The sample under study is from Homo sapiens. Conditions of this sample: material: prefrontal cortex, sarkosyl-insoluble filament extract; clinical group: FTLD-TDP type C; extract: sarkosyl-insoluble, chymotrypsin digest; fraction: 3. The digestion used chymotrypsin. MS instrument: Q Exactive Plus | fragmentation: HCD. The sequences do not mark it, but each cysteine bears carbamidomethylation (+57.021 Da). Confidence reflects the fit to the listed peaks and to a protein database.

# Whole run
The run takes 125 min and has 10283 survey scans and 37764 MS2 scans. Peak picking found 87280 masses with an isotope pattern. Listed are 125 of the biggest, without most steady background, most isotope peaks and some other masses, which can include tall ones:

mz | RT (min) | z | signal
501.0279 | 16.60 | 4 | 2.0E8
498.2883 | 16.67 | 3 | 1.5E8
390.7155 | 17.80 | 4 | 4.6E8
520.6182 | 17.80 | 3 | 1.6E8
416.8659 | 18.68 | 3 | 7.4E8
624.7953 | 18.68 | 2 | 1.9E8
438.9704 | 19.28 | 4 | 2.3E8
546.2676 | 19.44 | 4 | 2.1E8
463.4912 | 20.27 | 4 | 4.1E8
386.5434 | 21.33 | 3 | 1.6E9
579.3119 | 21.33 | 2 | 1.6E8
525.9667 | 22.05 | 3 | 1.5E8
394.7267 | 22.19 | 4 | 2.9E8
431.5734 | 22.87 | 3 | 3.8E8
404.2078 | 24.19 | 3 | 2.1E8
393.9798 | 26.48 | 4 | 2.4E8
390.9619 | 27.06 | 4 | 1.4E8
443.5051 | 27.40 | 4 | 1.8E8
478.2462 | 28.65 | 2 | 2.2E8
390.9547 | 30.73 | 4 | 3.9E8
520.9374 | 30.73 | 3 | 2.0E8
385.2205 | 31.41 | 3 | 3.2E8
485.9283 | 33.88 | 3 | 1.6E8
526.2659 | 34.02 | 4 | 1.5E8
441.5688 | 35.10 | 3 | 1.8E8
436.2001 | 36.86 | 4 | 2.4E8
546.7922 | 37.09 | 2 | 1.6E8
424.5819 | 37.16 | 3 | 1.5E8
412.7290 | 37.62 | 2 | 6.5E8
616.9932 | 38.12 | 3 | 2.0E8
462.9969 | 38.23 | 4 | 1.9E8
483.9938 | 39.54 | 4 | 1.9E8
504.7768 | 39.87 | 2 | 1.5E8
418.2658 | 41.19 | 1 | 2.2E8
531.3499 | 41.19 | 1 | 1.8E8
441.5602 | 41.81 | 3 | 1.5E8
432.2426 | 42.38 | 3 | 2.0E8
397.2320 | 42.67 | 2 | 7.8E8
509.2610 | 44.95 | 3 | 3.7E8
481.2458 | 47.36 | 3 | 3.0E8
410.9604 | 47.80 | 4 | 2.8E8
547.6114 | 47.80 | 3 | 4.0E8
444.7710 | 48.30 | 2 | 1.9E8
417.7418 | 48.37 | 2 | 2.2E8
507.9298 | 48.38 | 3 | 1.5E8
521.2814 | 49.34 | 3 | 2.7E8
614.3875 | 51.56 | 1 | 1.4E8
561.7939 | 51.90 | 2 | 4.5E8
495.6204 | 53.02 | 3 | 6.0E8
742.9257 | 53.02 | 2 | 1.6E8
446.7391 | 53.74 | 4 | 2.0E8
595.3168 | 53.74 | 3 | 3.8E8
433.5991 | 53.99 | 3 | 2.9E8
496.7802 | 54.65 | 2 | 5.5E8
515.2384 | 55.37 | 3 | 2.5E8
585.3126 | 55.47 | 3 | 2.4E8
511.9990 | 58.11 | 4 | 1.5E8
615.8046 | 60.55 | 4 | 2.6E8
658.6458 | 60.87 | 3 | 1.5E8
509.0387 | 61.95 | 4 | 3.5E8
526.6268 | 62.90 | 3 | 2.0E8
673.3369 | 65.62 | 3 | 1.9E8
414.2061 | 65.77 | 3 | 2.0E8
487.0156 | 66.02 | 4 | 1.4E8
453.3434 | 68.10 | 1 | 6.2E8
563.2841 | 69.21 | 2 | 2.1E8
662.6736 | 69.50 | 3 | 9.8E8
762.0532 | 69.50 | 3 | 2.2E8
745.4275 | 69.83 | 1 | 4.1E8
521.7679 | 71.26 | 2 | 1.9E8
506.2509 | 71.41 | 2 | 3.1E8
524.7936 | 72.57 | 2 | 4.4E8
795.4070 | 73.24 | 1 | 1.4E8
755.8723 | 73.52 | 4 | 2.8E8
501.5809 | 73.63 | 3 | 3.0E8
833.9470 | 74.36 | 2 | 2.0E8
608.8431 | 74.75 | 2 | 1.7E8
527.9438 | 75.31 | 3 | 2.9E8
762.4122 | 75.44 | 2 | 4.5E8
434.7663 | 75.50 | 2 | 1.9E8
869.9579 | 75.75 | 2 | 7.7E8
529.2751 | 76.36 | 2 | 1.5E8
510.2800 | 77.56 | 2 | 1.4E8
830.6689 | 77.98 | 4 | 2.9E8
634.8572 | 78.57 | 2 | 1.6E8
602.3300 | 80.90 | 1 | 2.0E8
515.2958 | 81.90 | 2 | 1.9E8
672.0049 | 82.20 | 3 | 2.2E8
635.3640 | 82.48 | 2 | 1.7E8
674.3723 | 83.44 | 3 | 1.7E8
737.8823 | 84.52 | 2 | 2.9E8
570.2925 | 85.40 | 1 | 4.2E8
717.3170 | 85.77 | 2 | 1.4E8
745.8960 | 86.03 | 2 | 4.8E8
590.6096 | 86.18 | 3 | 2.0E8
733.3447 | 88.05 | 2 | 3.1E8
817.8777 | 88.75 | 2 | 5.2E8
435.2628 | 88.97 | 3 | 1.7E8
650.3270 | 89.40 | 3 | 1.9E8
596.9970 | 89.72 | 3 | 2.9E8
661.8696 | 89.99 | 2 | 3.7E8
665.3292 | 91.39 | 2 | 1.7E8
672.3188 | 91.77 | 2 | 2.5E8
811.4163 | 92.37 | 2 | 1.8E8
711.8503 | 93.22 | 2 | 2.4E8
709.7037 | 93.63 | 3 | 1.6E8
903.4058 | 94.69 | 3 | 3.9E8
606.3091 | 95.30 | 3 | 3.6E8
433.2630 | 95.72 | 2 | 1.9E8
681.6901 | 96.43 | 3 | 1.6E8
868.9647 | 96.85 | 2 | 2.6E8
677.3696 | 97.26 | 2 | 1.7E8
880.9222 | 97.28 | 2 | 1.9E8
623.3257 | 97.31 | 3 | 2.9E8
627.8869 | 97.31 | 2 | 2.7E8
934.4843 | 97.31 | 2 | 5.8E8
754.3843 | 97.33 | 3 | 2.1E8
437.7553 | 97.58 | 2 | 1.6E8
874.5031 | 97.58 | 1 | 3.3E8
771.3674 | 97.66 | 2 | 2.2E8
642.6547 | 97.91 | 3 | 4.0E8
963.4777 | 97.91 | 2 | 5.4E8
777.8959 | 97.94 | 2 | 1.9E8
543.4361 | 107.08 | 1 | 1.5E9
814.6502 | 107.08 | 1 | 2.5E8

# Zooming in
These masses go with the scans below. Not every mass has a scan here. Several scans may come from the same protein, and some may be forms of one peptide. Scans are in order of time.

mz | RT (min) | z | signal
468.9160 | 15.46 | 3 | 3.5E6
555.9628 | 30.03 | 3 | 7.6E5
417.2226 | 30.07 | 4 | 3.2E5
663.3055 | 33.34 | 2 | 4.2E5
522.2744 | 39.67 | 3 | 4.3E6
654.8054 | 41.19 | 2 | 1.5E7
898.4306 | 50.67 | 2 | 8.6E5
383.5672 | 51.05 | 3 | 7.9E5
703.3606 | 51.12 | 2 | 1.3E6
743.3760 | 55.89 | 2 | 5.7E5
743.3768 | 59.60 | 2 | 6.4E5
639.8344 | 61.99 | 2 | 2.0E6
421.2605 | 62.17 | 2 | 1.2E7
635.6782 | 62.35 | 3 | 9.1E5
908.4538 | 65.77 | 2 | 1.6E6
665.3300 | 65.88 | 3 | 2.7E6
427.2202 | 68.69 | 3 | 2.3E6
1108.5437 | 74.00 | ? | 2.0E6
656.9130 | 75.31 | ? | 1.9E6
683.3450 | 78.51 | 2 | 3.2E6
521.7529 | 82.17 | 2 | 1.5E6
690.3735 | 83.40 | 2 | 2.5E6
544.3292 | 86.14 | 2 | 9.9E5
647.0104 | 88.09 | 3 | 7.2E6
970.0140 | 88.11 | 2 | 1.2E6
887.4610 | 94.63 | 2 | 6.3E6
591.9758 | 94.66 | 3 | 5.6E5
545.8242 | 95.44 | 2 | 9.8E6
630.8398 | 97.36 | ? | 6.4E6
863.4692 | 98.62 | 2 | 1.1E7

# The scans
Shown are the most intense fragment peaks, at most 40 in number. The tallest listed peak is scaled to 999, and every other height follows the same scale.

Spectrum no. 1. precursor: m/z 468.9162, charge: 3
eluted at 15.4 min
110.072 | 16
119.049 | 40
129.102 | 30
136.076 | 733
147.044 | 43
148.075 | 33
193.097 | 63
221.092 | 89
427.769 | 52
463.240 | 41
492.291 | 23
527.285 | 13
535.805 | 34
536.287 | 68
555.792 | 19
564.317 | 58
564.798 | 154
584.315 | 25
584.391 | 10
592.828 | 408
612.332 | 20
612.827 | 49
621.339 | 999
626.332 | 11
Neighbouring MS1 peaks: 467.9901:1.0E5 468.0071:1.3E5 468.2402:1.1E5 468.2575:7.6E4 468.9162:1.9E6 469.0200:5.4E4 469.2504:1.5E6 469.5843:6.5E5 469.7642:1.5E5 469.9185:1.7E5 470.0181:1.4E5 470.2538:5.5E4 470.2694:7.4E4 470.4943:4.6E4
Interpretation: YGGGSEGGRAPKRL
Confidence: high
Protein: Heterogeneous nuclear ribonucleoprotein L (HNRNPL, P14866)
Peak identities: {"Y immonium": 136.076, "a2": 193.097, "b2": 221.092, "y8(2+)": 427.769, "prec-NH3(3+)": 463.240, "y9(2+)": 492.291, "y10(2+)": 535.805, "y11(2+)": 564.317, "y12-NH3(2+)": 584.315, "y5": 584.391, "y12(2+)": 592.828, "y13-H2O(2+)": 612.332, "y13-NH3(2+)": 612.827, "y13(2+)": 621.339}

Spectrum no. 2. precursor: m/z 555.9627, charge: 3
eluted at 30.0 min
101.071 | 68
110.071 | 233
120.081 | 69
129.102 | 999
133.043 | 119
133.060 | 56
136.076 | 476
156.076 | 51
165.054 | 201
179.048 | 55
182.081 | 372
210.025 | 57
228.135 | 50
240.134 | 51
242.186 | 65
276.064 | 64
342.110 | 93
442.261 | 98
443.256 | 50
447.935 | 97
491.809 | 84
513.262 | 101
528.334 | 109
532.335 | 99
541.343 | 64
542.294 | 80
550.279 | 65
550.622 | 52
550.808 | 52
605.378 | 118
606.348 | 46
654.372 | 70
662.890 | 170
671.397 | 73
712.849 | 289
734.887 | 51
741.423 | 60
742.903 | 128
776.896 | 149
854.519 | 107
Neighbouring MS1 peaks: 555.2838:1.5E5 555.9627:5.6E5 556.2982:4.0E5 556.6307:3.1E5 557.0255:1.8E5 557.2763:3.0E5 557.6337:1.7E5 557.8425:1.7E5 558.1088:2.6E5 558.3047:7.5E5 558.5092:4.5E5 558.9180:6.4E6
Interpretation: LKIRSAGQKVQDCY
Confidence: high
Protein: Ubiquitin carboxyl-terminal hydrolase CYLD (CYLD, Q9NQC7)
Peak identities: {"Q immonium": 101.071, "C(cam) immonium": 133.043, "Y immonium": 136.076, "y1": 182.081, "int. VQ": 228.135, "b2": 242.186, "int. DC": 276.064, "y2": 342.110, "b9(2+)": 491.809, "b10-H2O(2+)": 532.335, "b10(2+)": 541.343, "b11(2+)": 605.378, "b12-NH3(2+)": 654.372, "b12(2+)": 662.890, "y12(2+)": 712.849, "b13(2+)": 742.903, "y13(2+)": 776.896, "b8": 854.519}

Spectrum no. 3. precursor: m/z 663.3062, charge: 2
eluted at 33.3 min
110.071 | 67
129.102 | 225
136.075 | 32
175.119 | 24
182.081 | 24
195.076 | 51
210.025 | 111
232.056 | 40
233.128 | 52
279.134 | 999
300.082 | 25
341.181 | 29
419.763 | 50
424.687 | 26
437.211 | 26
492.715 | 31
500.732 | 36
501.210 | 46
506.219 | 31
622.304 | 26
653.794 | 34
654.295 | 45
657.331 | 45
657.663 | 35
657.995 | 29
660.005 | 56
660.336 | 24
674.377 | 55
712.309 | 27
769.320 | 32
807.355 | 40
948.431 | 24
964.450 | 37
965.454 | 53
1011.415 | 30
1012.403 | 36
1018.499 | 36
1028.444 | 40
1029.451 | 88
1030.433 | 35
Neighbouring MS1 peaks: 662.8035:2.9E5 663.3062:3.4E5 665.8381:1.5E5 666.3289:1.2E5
Interpretation: QM[+15.9949]KNPNGPYPY via the M+1 peak
Confidence: medium
Protein: Heterogeneous nuclear ribonucleoprotein L (HNRNPL, P14866), if the peptide is right
Peak identities: {"Y immonium": 136.075, "y1": 182.081, "y2": 279.134, "b4-NH3": 501.210, "prec-H2O(2+)": 653.794, "prec-NH3(2+)": 654.295, "b6-NH3": 712.309, "b7-NH3": 769.320, "y7": 807.355, "b9-H2O": 1028.444, "b9-NH3": 1029.451}

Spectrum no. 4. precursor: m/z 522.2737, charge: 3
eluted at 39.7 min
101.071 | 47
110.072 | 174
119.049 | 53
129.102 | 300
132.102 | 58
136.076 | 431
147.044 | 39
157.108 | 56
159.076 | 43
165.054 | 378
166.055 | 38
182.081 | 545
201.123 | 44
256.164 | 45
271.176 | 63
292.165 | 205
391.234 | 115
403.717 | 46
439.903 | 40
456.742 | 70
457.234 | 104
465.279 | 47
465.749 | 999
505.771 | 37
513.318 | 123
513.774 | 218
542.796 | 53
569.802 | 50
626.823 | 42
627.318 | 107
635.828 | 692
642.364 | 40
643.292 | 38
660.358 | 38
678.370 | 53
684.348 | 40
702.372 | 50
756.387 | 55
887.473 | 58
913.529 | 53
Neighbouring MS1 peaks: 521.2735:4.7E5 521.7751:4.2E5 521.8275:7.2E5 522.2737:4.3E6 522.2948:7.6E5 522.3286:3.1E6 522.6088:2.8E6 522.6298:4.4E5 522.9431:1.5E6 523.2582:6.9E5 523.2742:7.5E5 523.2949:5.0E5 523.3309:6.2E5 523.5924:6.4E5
Interpretation: SAQRAKASLNGADIY
Confidence: fairly high
Protein: Heterogeneous nuclear ribonucleoprotein L (HNRNPL, P14866)
Peak identities: {"Q immonium": 101.071, "Y immonium": 136.076, "b2": 159.076, "y1": 182.081, "int. AKA": 271.176, "b10-NH3(2+)": 505.771, "b11(2+)": 542.796, "b12-NH3(2+)": 569.802, "b13-H2O(2+)": 626.823, "b13-NH3(2+)": 627.318, "b13(2+)": 635.828, "b6": 642.364}

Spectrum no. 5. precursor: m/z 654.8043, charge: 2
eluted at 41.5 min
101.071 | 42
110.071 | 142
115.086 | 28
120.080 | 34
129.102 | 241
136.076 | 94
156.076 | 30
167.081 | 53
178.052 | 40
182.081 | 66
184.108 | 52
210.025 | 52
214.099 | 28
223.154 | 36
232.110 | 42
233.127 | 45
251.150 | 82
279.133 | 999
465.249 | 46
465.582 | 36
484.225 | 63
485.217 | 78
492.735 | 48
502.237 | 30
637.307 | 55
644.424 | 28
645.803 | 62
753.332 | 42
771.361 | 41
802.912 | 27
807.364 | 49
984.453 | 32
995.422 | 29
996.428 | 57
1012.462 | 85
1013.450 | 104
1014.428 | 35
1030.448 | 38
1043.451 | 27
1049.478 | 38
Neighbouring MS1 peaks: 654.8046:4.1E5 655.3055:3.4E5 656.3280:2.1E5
Interpretation: QMKNPNGPYPY
Confidence: fairly high
Protein: Heterogeneous nuclear ribonucleoprotein L (HNRNPL, P14866)
Peak identities: {"a1": 101.071, "Y immonium": 136.076, "y1": 182.081, "a2": 232.110, "y2": 279.133, "b4-H2O": 484.225, "b4-NH3": 485.217, "b4": 502.237, "prec-H2O(2+)": 645.803, "b7-NH3": 753.332, "y7": 807.364, "b9-H2O": 1012.462, "b9-NH3": 1013.450}

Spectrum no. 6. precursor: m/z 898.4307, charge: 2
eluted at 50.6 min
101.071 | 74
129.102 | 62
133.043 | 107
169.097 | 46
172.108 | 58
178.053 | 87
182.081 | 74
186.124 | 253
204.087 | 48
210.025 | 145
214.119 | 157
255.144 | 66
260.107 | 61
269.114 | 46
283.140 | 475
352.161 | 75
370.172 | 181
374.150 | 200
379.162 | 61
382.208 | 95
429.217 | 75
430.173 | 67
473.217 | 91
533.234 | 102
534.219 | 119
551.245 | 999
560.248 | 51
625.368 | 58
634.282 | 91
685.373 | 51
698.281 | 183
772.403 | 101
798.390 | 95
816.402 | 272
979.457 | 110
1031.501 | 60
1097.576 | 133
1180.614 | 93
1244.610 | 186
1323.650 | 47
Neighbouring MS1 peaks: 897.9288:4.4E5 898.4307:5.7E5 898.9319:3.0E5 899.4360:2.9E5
Interpretation: NVCVSKQPAIM[+15.9949]PGQSY via the M+1 peak
Confidence: high
Protein: Heterogeneous nuclear ribonucleoprotein L (HNRNPL, P14866)
Peak identities: {"Q immonium": 101.071, "C(cam) immonium": 133.043, "int. PA": 169.097, "y1": 182.081, "a2": 186.124, "b2": 214.119, "int. VC": 260.107, "y2": 269.114, "int. PGQ": 283.140, "int. PGQS": 370.172, "b3": 374.150, "y3-H2O": 379.162, "int. PAIM[+15.9949]": 429.217, "int. M[+15.9949]PGQ": 430.173, "b4": 473.217, "y5-H2O": 533.234, "y5-NH3": 534.219, "y5": 551.245, "b5": 560.248, "y6-CH4SO": 634.282, "y6": 698.281, "b7-H2O": 798.390, "b7": 816.402, "y9": 979.457, "b10": 1097.576, "b11-CH4SO": 1180.614, "b11": 1244.610, "b12-H2O": 1323.650}

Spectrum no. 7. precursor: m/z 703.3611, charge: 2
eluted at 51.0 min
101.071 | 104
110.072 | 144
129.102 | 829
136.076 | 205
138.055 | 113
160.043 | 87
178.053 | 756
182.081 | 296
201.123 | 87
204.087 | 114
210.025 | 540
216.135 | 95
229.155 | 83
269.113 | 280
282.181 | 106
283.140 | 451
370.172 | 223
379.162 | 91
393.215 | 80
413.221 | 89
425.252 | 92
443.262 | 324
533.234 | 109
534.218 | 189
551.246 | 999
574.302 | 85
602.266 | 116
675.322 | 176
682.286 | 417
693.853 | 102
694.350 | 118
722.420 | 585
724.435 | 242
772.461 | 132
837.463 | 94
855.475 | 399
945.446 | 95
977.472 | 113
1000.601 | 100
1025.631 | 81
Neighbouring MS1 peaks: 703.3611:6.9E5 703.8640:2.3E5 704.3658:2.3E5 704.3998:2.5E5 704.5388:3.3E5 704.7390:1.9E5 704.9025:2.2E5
Interpretation: VSKQPAIMPGQSY
Confidence: fairly high
Protein: Heterogeneous nuclear ribonucleoprotein L (HNRNPL, P14866)
Peak identities: {"Q immonium": 101.071, "Y immonium": 136.076, "y1": 182.081, "int. SK": 216.135, "y2": 269.113, "int. PAI": 282.181, "int. PGQ": 283.140, "int. PGQS": 370.172, "y3-H2O": 379.162, "int. PAIM": 413.221, "b4-H2O": 425.252, "b4": 443.262, "y5-H2O": 533.234, "y5-NH3": 534.218, "y5": 551.246, "y6": 682.286, "prec-H2O(2+)": 694.350, "b7": 724.435, "b8-H2O": 837.463, "b8": 855.475, "y9-H2O": 945.446}

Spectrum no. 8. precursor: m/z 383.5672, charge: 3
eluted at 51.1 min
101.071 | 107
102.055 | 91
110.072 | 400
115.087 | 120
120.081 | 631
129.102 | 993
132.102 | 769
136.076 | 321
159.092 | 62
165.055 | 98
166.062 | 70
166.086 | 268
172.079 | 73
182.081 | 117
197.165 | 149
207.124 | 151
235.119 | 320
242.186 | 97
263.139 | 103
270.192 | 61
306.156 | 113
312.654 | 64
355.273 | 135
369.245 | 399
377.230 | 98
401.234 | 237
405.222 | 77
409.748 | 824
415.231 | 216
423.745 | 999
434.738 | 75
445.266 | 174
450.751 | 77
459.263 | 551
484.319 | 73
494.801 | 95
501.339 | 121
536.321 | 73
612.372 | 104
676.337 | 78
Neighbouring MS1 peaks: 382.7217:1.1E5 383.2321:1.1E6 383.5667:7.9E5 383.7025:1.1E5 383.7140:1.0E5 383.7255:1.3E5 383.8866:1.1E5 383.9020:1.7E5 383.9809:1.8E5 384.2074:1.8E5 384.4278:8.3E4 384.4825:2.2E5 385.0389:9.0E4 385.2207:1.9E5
Interpretation: KILEQPHAVL via the M+1 peak
Confidence: high
Protein: Ubiquitin carboxyl-terminal hydrolase CYLD (CYLD, Q9NQC7)
Peak identities: {"Q immonium": 101.071, "E immonium": 102.055, "H immonium": 110.072, "y1": 132.102, "b2": 242.186, "int. PHA": 306.156, "b3": 355.273, "prec-H2O(3+)": 377.230, "int. PHAV": 405.222, "b7-NH3(2+)": 415.231, "b7(2+)": 423.745, "b8-NH3(2+)": 450.751, "b8(2+)": 459.263, "b4": 484.319, "y5": 536.321, "b5": 612.372}

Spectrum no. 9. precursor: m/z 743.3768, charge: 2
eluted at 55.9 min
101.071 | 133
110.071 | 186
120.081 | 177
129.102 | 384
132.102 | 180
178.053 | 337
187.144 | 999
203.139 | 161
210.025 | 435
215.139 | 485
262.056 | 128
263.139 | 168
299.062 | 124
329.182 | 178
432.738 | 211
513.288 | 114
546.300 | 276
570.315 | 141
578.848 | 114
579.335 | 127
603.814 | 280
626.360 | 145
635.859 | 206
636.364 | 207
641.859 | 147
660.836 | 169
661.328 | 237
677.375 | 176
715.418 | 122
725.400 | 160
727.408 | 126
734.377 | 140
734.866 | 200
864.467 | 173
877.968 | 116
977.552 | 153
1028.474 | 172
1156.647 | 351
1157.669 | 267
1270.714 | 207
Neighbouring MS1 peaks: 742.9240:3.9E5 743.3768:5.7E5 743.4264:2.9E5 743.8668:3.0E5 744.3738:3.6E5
Interpretation: AVDRAITHLNN[+0.9840]NF
Confidence: medium
Lower-ranked matches: AVDRAITHLNNN[+0.9840]F - very low; AVDRAITHLN[+0.9840]NNF - very low
The doubt is over which residue is modified.
Protein: Heterogeneous nuclear ribonucleoprotein L (HNRNPL, P14866)
Peak identities under the best match: {"H immonium": 110.071, "F immonium": 120.081, "b8(2+)": 432.738, "b10(2+)": 546.300, "b11(2+)": 603.814, "b6": 626.360, "b12(2+)": 660.836, "b7": 727.408, "prec-NH3(2+)": 734.866, "b8": 864.467, "b9": 977.552}

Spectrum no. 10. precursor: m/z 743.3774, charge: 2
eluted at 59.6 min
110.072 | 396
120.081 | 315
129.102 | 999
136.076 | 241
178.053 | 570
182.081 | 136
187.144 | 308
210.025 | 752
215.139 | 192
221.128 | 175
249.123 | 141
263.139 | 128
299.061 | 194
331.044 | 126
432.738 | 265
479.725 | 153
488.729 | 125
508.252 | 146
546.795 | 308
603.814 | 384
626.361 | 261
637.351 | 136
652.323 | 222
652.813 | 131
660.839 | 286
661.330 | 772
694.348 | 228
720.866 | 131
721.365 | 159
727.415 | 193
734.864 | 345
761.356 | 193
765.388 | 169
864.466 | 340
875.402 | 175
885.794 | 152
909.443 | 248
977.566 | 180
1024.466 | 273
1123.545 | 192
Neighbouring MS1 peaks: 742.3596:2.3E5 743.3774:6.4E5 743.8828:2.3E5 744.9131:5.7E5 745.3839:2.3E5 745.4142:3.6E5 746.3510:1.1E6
Interpretation: AVDRAITHLN[+0.9840]NNF
Confidence: fairly high
Lower-ranked matches: AVDRAITHLNN[+0.9840]NF - very low
The doubt is over which residue is modified.
Protein: Heterogeneous nuclear ribonucleoprotein L (HNRNPL, P14866)
Peak identities under the best match: {"H immonium": 110.072, "F immonium": 120.081, "b8(2+)": 432.738, "b10(2+)": 546.795, "b11(2+)": 603.814, "b6": 626.361, "b12-NH3(2+)": 652.323, "b12(2+)": 660.839, "b7": 727.415, "prec-NH3(2+)": 734.864, "b8": 864.466, "b9": 977.566}

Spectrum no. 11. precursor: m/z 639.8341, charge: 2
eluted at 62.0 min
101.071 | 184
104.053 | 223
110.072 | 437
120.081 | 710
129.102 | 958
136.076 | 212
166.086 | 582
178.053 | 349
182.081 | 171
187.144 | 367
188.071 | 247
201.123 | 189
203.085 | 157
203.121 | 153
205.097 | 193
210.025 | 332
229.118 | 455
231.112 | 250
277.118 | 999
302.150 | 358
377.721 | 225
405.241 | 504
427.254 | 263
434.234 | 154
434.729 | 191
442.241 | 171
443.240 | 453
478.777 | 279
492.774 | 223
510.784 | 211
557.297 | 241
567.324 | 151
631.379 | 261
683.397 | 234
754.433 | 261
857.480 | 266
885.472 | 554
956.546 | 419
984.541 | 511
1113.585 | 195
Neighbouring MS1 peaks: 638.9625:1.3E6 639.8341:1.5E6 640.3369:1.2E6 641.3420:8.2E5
Interpretation: RKNGVQAMVEF
Confidence: high
Protein: Heterogeneous nuclear ribonucleoprotein L (HNRNPL, P14866)
Peak identities: {"Q immonium": 101.071, "M immonium": 104.053, "F immonium": 120.081, "y1": 166.086, "int. VE-CO": 201.123, "int. AM": 203.085, "int. VE": 229.118, "y2-H2O": 277.118, "b7(2+)": 377.721, "b8-H2O(2+)": 434.234, "b8-NH3(2+)": 434.729, "b8(2+)": 443.240, "b9(2+)": 492.774, "b10(2+)": 557.297, "b6": 683.397, "b7": 754.433, "a8": 857.480, "b8": 885.472, "a9": 956.546, "b9": 984.541, "b10": 1113.585}

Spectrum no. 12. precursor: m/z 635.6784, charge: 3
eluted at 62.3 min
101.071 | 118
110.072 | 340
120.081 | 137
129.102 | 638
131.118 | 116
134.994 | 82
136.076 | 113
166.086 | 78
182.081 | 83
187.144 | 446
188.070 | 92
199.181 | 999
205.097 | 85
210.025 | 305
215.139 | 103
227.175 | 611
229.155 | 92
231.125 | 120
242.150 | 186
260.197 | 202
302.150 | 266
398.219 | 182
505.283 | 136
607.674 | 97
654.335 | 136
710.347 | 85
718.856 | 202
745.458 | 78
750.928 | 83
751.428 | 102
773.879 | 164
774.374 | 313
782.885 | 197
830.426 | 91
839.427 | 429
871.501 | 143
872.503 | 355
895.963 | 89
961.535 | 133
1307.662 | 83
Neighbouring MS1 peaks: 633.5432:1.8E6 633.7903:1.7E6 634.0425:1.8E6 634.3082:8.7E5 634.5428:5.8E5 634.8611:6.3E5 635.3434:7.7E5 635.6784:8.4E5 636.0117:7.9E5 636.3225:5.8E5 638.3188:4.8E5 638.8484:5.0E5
Interpretation: LLLQECSVTDKQTQKL via the M+1 peak
Confidence: high
Protein: Ubiquitin carboxyl-terminal hydrolase CYLD (CYLD, Q9NQC7)
Peak identities: {"Q immonium": 101.071, "a2": 199.181, "b2": 227.175, "int. LQ": 242.150, "y2": 260.197, "y11(2+)": 654.335, "y12-NH3(2+)": 710.347, "y12(2+)": 718.856, "y6": 745.458, "y13-H2O(2+)": 773.879, "y13-NH3(2+)": 774.374, "y13(2+)": 782.885, "y14-H2O(2+)": 830.426, "y14(2+)": 839.427, "y15(2+)": 895.963, "y8": 961.535, "y11": 1307.662}

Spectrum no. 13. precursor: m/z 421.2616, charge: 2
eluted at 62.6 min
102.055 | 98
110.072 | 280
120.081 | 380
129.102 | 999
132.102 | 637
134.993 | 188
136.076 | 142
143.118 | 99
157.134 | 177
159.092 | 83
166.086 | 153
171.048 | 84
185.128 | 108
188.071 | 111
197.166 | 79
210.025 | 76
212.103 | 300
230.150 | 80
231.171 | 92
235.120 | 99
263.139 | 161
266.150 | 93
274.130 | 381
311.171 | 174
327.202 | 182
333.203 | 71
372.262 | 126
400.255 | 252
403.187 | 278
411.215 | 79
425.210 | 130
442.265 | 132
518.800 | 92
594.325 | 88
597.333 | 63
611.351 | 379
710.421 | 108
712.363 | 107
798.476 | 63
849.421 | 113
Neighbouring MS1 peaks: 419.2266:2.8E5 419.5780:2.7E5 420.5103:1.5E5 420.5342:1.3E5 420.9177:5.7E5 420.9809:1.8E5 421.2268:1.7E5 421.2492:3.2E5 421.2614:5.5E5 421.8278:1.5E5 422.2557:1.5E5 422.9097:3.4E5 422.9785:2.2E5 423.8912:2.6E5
Interpretation: TKGIPNVL
Confidence: high
Protein: Cytochrome b-c1 complex subunit 8 (UQCRQ, O14949)
Peak identities: {"y1": 132.102, "b2": 230.150, "y2": 231.171, "int. PNV": 311.171, "y3-H2O": 327.202, "a4": 372.262, "b4": 400.255, "y4": 442.265, "b6-NH3": 594.325, "b6": 611.351, "b7": 710.421}

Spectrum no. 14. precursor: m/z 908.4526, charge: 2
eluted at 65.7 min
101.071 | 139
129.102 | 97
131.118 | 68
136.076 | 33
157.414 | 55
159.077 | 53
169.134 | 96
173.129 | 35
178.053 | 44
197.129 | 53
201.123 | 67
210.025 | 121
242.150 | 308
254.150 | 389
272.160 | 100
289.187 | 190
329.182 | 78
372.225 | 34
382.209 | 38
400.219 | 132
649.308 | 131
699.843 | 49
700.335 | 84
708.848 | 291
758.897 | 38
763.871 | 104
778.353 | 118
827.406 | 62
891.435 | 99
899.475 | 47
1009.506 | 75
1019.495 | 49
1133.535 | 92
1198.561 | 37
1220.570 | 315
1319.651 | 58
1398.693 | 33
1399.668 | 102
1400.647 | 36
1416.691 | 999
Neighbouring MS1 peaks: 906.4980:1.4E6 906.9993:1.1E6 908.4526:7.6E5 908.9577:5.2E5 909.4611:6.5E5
Interpretation: ASLQPVSNQIERCNSL
Confidence: high
Protein: Ubiquitin carboxyl-terminal hydrolase CYLD (CYLD, Q9NQC7)
Peak identities: {"Q immonium": 101.071, "b2": 159.077, "int. PV-CO": 169.134, "int. PV": 197.129, "y2-H2O": 201.123, "int. LQ": 242.150, "b3-H2O": 254.150, "b3": 272.160, "int. SLQ": 329.182, "a4": 372.225, "b4-H2O": 382.209, "b4": 400.219, "y5": 649.308, "y12-H2O(2+)": 699.843, "y12-NH3(2+)": 700.335, "y12(2+)": 708.848, "y13-H2O(2+)": 763.871, "y6": 778.353, "y7": 891.435, "y8": 1019.495, "y9": 1133.535, "y10": 1220.570, "y12-H2O": 1398.693, "y12-NH3": 1399.668, "y12": 1416.691}

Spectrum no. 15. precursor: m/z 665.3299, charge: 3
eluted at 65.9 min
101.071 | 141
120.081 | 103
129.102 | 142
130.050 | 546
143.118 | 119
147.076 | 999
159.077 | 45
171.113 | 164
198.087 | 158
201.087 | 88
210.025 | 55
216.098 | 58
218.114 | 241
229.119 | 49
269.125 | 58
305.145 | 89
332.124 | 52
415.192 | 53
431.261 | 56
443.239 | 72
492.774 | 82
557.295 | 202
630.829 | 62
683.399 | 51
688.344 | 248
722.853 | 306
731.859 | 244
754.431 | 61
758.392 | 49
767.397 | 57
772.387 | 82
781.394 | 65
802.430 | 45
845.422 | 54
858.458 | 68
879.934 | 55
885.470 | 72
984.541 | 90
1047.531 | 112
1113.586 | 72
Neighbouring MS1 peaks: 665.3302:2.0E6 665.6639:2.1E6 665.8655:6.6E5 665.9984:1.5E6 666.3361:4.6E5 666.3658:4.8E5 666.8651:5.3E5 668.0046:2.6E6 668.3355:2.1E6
Against scan 11, this peptide measures about 715.31 Da heavier. Recurring here: that scan's b6, b7, b8, b8(2+), b9, b9(2+), b10 and b10(2+).
Interpretation: RKNGVQAMVEFDSVQSAQ
Confidence: high
Protein: Heterogeneous nuclear ribonucleoprotein L (HNRNPL, P14866)
Peak identities: {"Q immonium": 101.071, "F immonium": 120.081, "y1-NH3": 130.050, "y1": 147.076, "int. SA": 159.077, "int. QS-H2O": 198.087, "y2-NH3": 201.087, "int. QS": 216.098, "y2": 218.114, "int. VE": 229.119, "y3": 305.145, "y4-H2O": 415.192, "b8(2+)": 443.239, "b9(2+)": 492.774, "b10(2+)": 557.295, "b11(2+)": 630.829, "b6": 683.399, "b12(2+)": 688.344, "b13-H2O(2+)": 722.853, "b13(2+)": 731.859, "b7": 754.431, "b14-H2O(2+)": 772.387, "b14(2+)": 781.394, "b15(2+)": 845.422, "b16-H2O(2+)": 879.934, "b8": 885.470, "b9": 984.541, "b10": 1113.586}

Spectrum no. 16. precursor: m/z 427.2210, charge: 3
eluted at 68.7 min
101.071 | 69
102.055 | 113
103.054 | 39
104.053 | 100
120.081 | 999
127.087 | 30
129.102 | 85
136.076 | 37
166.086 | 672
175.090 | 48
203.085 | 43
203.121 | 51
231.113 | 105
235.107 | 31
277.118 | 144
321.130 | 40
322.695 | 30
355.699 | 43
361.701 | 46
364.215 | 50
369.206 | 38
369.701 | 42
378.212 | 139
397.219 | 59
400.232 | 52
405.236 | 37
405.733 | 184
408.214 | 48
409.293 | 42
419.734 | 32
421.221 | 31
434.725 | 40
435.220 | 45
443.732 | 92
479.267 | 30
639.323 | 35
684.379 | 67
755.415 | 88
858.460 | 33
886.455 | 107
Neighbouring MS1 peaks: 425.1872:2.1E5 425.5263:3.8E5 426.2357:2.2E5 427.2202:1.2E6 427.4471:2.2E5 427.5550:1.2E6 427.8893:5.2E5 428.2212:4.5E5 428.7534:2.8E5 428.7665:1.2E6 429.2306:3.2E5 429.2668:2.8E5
Compared with scan 11, this peptide measures about 0.99 Da heavier. Shared peaks include that scan's y1. Shifted by that mass, divided by the ion's charge: scan 11's b6 to 684.379, b7 to 755.415, b7(2+) to 378.212, b8 to 886.455, b8(2+) to 443.732.
Interpretation: RKN[+0.9840]GVQAMVEF
Confidence: fairly high
Protein: Heterogeneous nuclear ribonucleoprotein L (HNRNPL, P14866)
Peak identities: {"Q immonium": 101.071, "E immonium": 102.055, "M immonium": 104.053, "F immonium": 120.081, "y1": 166.086, "int. AM-CO": 175.090, "int. AM": 203.085, "y2-H2O": 277.118, "b7-H2O(2+)": 369.206, "b7-NH3(2+)": 369.701, "b7(2+)": 378.212, "b3": 400.232, "prec-H2O(3+)": 421.221, "b8-H2O(2+)": 434.725, "b8-NH3(2+)": 435.220, "b8(2+)": 443.732, "b6": 684.379, "b7": 755.415, "a8": 858.460, "b8": 886.455}

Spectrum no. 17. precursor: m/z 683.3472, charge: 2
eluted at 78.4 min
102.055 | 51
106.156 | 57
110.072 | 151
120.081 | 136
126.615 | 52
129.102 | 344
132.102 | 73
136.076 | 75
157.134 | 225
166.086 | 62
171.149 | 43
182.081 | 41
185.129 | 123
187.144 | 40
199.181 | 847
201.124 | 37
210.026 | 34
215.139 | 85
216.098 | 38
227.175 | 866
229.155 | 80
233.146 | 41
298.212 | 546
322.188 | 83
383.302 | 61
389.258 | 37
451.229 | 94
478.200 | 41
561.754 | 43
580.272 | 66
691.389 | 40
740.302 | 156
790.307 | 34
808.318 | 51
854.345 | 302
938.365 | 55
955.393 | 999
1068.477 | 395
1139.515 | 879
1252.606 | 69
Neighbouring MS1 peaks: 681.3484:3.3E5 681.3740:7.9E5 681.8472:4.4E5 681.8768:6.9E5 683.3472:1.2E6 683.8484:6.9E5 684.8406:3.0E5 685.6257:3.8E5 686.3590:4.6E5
Interpretation: LLAITNCEERF
Confidence: high
Protein: Ubiquitin carboxyl-terminal hydrolase CYLD (CYLD, Q9NQC7)
Peak identities: {"E immonium": 102.055, "F immonium": 120.081, "int. LA-CO": 157.134, "y1": 166.086, "int. LA": 185.129, "int. IT-CO": 187.144, "a2": 199.181, "int. IT": 215.139, "int. TN": 216.098, "b2": 227.175, "b3": 298.212, "y2": 322.188, "y3": 451.229, "y7(2+)": 478.200, "y9-NH3(2+)": 561.754, "y4": 580.272, "y5": 740.302, "y6": 854.345, "y7-NH3": 938.365, "y7": 955.393, "y8": 1068.477, "y9": 1139.515, "y10": 1252.606}

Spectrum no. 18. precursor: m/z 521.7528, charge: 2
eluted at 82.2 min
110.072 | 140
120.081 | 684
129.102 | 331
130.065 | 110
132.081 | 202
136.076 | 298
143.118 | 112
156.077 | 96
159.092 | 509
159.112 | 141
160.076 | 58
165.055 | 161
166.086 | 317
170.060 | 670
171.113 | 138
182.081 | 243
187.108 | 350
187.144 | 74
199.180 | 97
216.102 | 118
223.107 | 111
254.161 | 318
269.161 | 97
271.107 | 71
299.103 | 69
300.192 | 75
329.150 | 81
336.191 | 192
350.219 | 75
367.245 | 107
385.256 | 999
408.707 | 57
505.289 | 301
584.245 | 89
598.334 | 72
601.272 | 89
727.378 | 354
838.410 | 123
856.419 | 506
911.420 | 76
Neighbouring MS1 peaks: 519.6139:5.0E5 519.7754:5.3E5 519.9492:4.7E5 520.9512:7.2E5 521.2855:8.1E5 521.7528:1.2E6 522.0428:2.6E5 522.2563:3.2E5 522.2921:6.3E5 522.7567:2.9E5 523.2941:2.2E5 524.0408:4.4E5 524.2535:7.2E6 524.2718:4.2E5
Interpretation: WEERIFY
Confidence: high
Protein: Ubiquitin carboxyl-terminal hydrolase CYLD (CYLD, Q9NQC7)
Peak identities: {"F immonium": 120.081, "Y immonium": 136.076, "W immonium": 159.092, "y1": 182.081, "y2": 329.150, "b4-NH3": 584.245, "y4": 598.334, "b4": 601.272, "y5": 727.378, "y6-H2O": 838.410, "y6": 856.419}

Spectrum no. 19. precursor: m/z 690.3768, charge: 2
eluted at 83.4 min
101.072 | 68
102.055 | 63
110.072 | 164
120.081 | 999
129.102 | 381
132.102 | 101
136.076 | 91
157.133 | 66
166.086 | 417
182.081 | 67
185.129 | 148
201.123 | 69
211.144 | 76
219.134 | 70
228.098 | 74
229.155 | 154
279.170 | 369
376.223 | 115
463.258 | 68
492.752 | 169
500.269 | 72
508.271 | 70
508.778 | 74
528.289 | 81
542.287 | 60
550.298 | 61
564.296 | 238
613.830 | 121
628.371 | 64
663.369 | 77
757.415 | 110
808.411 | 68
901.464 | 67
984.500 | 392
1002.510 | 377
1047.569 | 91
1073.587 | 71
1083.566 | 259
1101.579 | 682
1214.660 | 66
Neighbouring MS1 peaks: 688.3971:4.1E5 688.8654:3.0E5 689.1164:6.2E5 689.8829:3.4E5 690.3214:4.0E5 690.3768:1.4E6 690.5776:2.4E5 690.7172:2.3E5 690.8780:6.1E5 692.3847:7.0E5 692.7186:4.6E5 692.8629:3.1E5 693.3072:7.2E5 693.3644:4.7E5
Interpretation: KVGETIESGTVIF
Confidence: high
Protein: Ubiquitin carboxyl-terminal hydrolase CYLD (CYLD, Q9NQC7)
Peak identities: {"E immonium": 102.055, "F immonium": 120.081, "y1": 166.086, "int. TV": 201.123, "b2-NH3": 211.144, "y2": 279.170, "b10-H2O(2+)": 492.752, "b11-H2O(2+)": 542.287, "b6": 628.371, "b7": 757.415, "b9": 901.464, "b10-H2O": 984.500, "b10": 1002.510, "a11": 1073.587, "b11-H2O": 1083.566, "b11": 1101.579, "b12": 1214.660}

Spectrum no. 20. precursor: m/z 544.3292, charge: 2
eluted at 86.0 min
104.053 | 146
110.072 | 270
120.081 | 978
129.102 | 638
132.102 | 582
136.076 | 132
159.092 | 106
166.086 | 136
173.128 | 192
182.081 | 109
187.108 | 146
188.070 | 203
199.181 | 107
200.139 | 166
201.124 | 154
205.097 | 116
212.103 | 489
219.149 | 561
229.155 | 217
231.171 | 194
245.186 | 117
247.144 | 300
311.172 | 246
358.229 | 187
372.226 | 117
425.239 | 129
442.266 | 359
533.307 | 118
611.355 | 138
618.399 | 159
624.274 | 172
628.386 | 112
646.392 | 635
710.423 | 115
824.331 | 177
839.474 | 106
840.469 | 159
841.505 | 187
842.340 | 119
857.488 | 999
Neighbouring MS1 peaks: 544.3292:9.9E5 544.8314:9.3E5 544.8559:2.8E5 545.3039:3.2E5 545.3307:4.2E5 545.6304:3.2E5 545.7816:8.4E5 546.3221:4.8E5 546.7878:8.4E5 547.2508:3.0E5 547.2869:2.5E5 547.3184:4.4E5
Against scan 13, the neutral mass is about 246.14 Da heavier. The peaks in common include scan 13's y1, y2 and y4. Moved by the same mass: that scan's b4 to 646.392 (b6 here), b6 to 857.488 (b8 here).
Interpretation: VFTKGIPNVL
Confidence: high
Protein: Cytochrome b-c1 complex subunit 8 (UQCRQ, O14949)
Peak identities: {"F immonium": 120.081, "y1": 132.102, "int. PN": 212.103, "a2": 219.149, "y2": 231.171, "b2": 247.144, "int. PNV": 311.172, "b7(2+)": 372.226, "y4-NH3": 425.239, "y4": 442.266, "b5": 533.307, "a6": 618.399, "b6-H2O": 628.386, "b6": 646.392, "b8-H2O": 839.474, "b8-NH3": 840.469, "b8": 857.488}

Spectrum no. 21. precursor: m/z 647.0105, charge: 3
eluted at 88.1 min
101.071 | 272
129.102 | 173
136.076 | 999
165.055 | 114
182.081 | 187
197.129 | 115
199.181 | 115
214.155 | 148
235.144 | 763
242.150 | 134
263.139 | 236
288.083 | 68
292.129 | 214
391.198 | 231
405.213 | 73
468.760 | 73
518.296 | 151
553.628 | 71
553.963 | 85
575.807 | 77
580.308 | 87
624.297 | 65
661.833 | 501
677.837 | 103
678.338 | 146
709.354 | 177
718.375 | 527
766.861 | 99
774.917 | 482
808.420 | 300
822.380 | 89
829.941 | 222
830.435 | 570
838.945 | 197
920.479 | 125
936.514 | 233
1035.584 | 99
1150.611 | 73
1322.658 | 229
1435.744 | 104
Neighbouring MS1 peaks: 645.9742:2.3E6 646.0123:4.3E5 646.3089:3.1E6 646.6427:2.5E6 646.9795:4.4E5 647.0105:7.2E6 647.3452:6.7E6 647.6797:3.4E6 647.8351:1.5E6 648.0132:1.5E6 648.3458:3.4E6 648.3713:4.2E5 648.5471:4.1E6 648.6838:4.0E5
Interpretation: VYQLIGDDVKVERIEY
Confidence: high
Protein: Vacuolar protein sorting-associated protein 29 (VPS29, Q9UBQ0)
Peak identities: {"Q immonium": 101.071, "Y immonium": 136.076, "y1": 182.081, "int. QL-CO": 214.155, "a2": 235.144, "int. QL": 242.150, "b2": 263.139, "int. GDD": 288.083, "int. YQ": 292.129, "b3": 391.198, "int. YQL": 405.213, "y7(2+)": 468.760, "y8(2+)": 518.296, "y9(2+)": 575.807, "y4": 580.308, "y11(2+)": 661.833, "y5": 709.354, "y12(2+)": 718.375, "y13(2+)": 774.917, "y6": 808.420, "y14-H2O(2+)": 829.941, "y14-NH3(2+)": 830.435, "y14(2+)": 838.945, "y15(2+)": 920.479, "y7": 936.514, "y8": 1035.584, "y9": 1150.611, "y11": 1322.658, "y12": 1435.744}

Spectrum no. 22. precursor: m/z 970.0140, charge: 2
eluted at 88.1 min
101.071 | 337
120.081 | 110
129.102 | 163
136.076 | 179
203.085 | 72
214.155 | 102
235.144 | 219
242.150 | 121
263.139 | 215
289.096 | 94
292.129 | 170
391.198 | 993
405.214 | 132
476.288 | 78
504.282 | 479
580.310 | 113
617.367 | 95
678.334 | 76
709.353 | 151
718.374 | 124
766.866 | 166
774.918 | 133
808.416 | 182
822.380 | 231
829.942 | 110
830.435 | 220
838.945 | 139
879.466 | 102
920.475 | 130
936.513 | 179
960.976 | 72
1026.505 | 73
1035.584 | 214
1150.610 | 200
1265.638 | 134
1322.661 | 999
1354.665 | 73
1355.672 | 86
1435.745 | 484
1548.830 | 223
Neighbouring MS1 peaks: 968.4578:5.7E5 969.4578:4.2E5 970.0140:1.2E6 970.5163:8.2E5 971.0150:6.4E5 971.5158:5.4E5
Same neutral mass as scan 21, at another charge and at about the same time. Recurring here: scan 21's y8, y9, y11, y12, y12(2+), y13(2+), y14(2+) and y15(2+).
Interpretation: VYQLIGDDVKVERIEY
Confidence: high
Protein: Vacuolar protein sorting-associated protein 29 (VPS29, Q9UBQ0)
Peak identities: {"Q immonium": 101.071, "Y immonium": 136.076, "int. QL-CO": 214.155, "a2": 235.144, "int. QL": 242.150, "b2": 263.139, "int. YQ": 292.129, "b3": 391.198, "int. YQL": 405.214, "a4": 476.288, "b4": 504.282, "y4": 580.310, "b5": 617.367, "y5": 709.353, "y12(2+)": 718.374, "y13(2+)": 774.918, "y6": 808.416, "y14-H2O(2+)": 829.942, "y14-NH3(2+)": 830.435, "y14(2+)": 838.945, "y15(2+)": 920.475, "y7": 936.513, "y8": 1035.584, "y9": 1150.610, "y10": 1265.638, "y11": 1322.661, "y12": 1435.745, "y13": 1548.830}

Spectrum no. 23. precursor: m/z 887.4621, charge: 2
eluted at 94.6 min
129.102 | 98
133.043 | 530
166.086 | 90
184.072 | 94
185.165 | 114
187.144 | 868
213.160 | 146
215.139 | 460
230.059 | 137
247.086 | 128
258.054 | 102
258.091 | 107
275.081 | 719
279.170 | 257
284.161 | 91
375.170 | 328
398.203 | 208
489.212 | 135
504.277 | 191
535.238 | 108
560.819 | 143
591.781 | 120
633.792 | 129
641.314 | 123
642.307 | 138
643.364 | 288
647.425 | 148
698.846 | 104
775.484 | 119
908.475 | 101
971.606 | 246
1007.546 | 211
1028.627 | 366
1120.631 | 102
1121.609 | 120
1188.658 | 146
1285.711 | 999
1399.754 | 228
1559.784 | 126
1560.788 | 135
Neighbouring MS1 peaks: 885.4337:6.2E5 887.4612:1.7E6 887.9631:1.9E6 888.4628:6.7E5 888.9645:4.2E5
Interpretation: TICNPCGPVQRIVIF
Confidence: high
Protein: Heterogeneous nuclear ribonucleoprotein L (HNRNPL, P14866)
Peak identities: {"C(cam) immonium": 133.043, "y1": 166.086, "int. IV-CO": 185.165, "a2": 187.144, "int. IV": 213.160, "b2": 215.139, "int. CN-CO": 247.086, "int. PC": 258.091, "int. CN": 275.081, "y2": 279.170, "b3": 375.170, "b4": 489.212, "b11-NH3(2+)": 633.792, "b11(2+)": 642.307, "y11(2+)": 643.364, "y5": 647.425, "b12(2+)": 698.846, "y6": 775.484, "y8": 971.606, "y9": 1028.627, "y10": 1188.658, "y11": 1285.711, "y12": 1399.754, "y13": 1559.784, "y13 M+1": 1560.788}

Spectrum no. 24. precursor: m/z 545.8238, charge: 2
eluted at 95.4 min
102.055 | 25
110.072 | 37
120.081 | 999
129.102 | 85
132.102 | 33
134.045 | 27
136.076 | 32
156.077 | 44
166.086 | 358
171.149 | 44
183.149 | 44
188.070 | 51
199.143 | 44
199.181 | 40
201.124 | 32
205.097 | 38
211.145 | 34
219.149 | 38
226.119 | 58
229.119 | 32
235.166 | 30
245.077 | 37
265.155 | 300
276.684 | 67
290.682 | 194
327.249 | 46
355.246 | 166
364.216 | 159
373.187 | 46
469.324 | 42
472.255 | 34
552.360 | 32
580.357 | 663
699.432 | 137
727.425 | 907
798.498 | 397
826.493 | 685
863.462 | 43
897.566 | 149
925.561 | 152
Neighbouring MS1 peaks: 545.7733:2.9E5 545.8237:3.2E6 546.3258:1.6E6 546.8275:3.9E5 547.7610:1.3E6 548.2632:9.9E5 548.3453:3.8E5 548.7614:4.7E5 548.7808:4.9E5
Interpretation: RVVPQFVVF
Confidence: high
Protein: Cytochrome b-c1 complex subunit 8 (UQCRQ, O14949)
Peak identities: {"F immonium": 120.081, "y1": 166.086, "int. VV-CO": 171.149, "int. VV": 199.143, "int. PQ": 226.119, "y2": 265.155, "b5(2+)": 290.682, "a3": 327.249, "b3": 355.246, "int. PQF": 373.187, "int. VPQF": 472.255, "a5": 552.360, "b5": 580.357, "a6": 699.432, "b6": 727.425, "a7": 798.498, "b7": 826.493, "a8": 897.566, "b8": 925.561}

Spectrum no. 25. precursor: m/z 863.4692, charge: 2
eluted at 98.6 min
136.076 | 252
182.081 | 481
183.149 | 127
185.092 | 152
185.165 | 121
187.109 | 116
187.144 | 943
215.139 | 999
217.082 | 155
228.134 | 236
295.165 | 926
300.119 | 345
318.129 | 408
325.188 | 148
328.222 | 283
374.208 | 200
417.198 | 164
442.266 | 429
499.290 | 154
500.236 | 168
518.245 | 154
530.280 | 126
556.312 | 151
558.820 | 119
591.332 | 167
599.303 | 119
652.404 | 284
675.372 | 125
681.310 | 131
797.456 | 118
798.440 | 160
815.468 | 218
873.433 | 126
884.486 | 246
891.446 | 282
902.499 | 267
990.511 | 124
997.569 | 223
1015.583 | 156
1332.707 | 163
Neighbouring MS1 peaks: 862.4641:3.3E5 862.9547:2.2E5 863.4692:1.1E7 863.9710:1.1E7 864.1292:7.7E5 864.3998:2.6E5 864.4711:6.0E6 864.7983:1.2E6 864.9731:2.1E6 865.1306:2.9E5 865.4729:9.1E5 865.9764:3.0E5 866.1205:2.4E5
Interpretation: TILNPIYSITTDVLY
Confidence: high
Protein: Heterogeneous nuclear ribonucleoprotein L (HNRNPL, P14866)
Peak identities: {"Y immonium": 136.076, "y1": 182.081, "a2": 187.144, "b2": 215.139, "int. TD": 217.082, "int. LN": 228.134, "y2": 295.165, "int. TTD-H2O": 300.119, "int. TTD": 318.129, "int. LNP": 325.188, "b3": 328.222, "int. PIY": 374.208, "int. TTDV": 417.198, "b4": 442.266, "b6": 652.404, "int. PIYSIT": 675.372, "b7-H2O": 797.456, "b7-NH3": 798.440, "b7": 815.468, "b8-H2O": 884.486, "b8": 902.499, "b9-H2O": 997.569, "b9": 1015.583, "b12": 1332.707}

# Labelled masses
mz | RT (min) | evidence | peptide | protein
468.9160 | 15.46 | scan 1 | YGGGSEGGRAPKRL | HNRNPL
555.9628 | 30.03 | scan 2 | LKIRSAGQKVQDCY | CYLD
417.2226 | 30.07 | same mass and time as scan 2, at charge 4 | LKIRSAGQKVQDCY | CYLD
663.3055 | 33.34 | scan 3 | QM[+15.9949]KNPNGPYPY via the M+1 peak (uncertain) | HNRNPL, if the peptide is right
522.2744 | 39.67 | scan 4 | SAQRAKASLNGADIY | HNRNPL
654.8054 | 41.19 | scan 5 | QMKNPNGPYPY | HNRNPL
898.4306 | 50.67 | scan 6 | NVCVSKQPAIM[+15.9949]PGQSY via the M+1 peak | HNRNPL
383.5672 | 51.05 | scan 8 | KILEQPHAVL via the M+1 peak | CYLD
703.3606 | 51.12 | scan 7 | VSKQPAIMPGQSY | HNRNPL
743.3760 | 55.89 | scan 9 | AVDRAITHLNN[+0.9840]NF (site uncertain) | HNRNPL
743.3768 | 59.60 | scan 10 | AVDRAITHLN[+0.9840]NNF (site uncertain) | HNRNPL
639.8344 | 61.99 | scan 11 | RKNGVQAMVEF | HNRNPL
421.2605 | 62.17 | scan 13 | TKGIPNVL | UQCRQ
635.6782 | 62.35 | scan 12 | LLLQECSVTDKQTQKL via the M+1 peak | CYLD
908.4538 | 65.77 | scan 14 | ASLQPVSNQIERCNSL | CYLD
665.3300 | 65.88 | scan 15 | RKNGVQAMVEFDSVQSAQ | HNRNPL
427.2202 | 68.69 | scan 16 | RKN[+0.9840]GVQAMVEF | HNRNPL
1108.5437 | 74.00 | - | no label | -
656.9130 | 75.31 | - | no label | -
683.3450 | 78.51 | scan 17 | LLAITNCEERF | CYLD
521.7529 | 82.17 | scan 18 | WEERIFY | CYLD
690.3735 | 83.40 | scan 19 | KVGETIESGTVIF | CYLD
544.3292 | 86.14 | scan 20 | VFTKGIPNVL | UQCRQ
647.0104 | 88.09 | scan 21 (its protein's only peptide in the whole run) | VYQLIGDDVKVERIEY | VPS29 (rests on one peptide)
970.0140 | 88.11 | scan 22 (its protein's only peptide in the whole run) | VYQLIGDDVKVERIEY | VPS29 (rests on one peptide)
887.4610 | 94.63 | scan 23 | TICNPCGPVQRIVIF | HNRNPL
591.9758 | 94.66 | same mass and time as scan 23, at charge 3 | TICNPCGPVQRIVIF | HNRNPL
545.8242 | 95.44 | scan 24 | RVVPQFVVF | UQCRQ
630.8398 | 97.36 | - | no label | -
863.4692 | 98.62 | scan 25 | TILNPIYSITTDVLY | HNRNPL

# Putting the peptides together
- Scans 1, 4, 5, 6, 7, 9, 10, 11, 15, 16, 23 and 25: 10 peptides of Heterogeneous nuclear ribonucleoprotein L (HNRNPL, P14866). These scans cover residues 48-61, 198-257, 431-443, 450-465 and 566-576 of its 589 residues. Scan 3 may belong here too.
- Scans 2, 8, 12, 14, 17, 18 and 19: 7 peptides of Ubiquitin carboxyl-terminal hydrolase CYLD (CYLD, Q9NQC7). These scans cover residues 16-38, 73-82, 100-110, 239-251, 546-561 and 700-713 of its 956 residues.
- Scans 13, 20 and 24: 3 peptides of Cytochrome b-c1 complex subunit 8 (UQCRQ, O14949). These scans cover residues 30-39 and 48-56 of its 82 residues.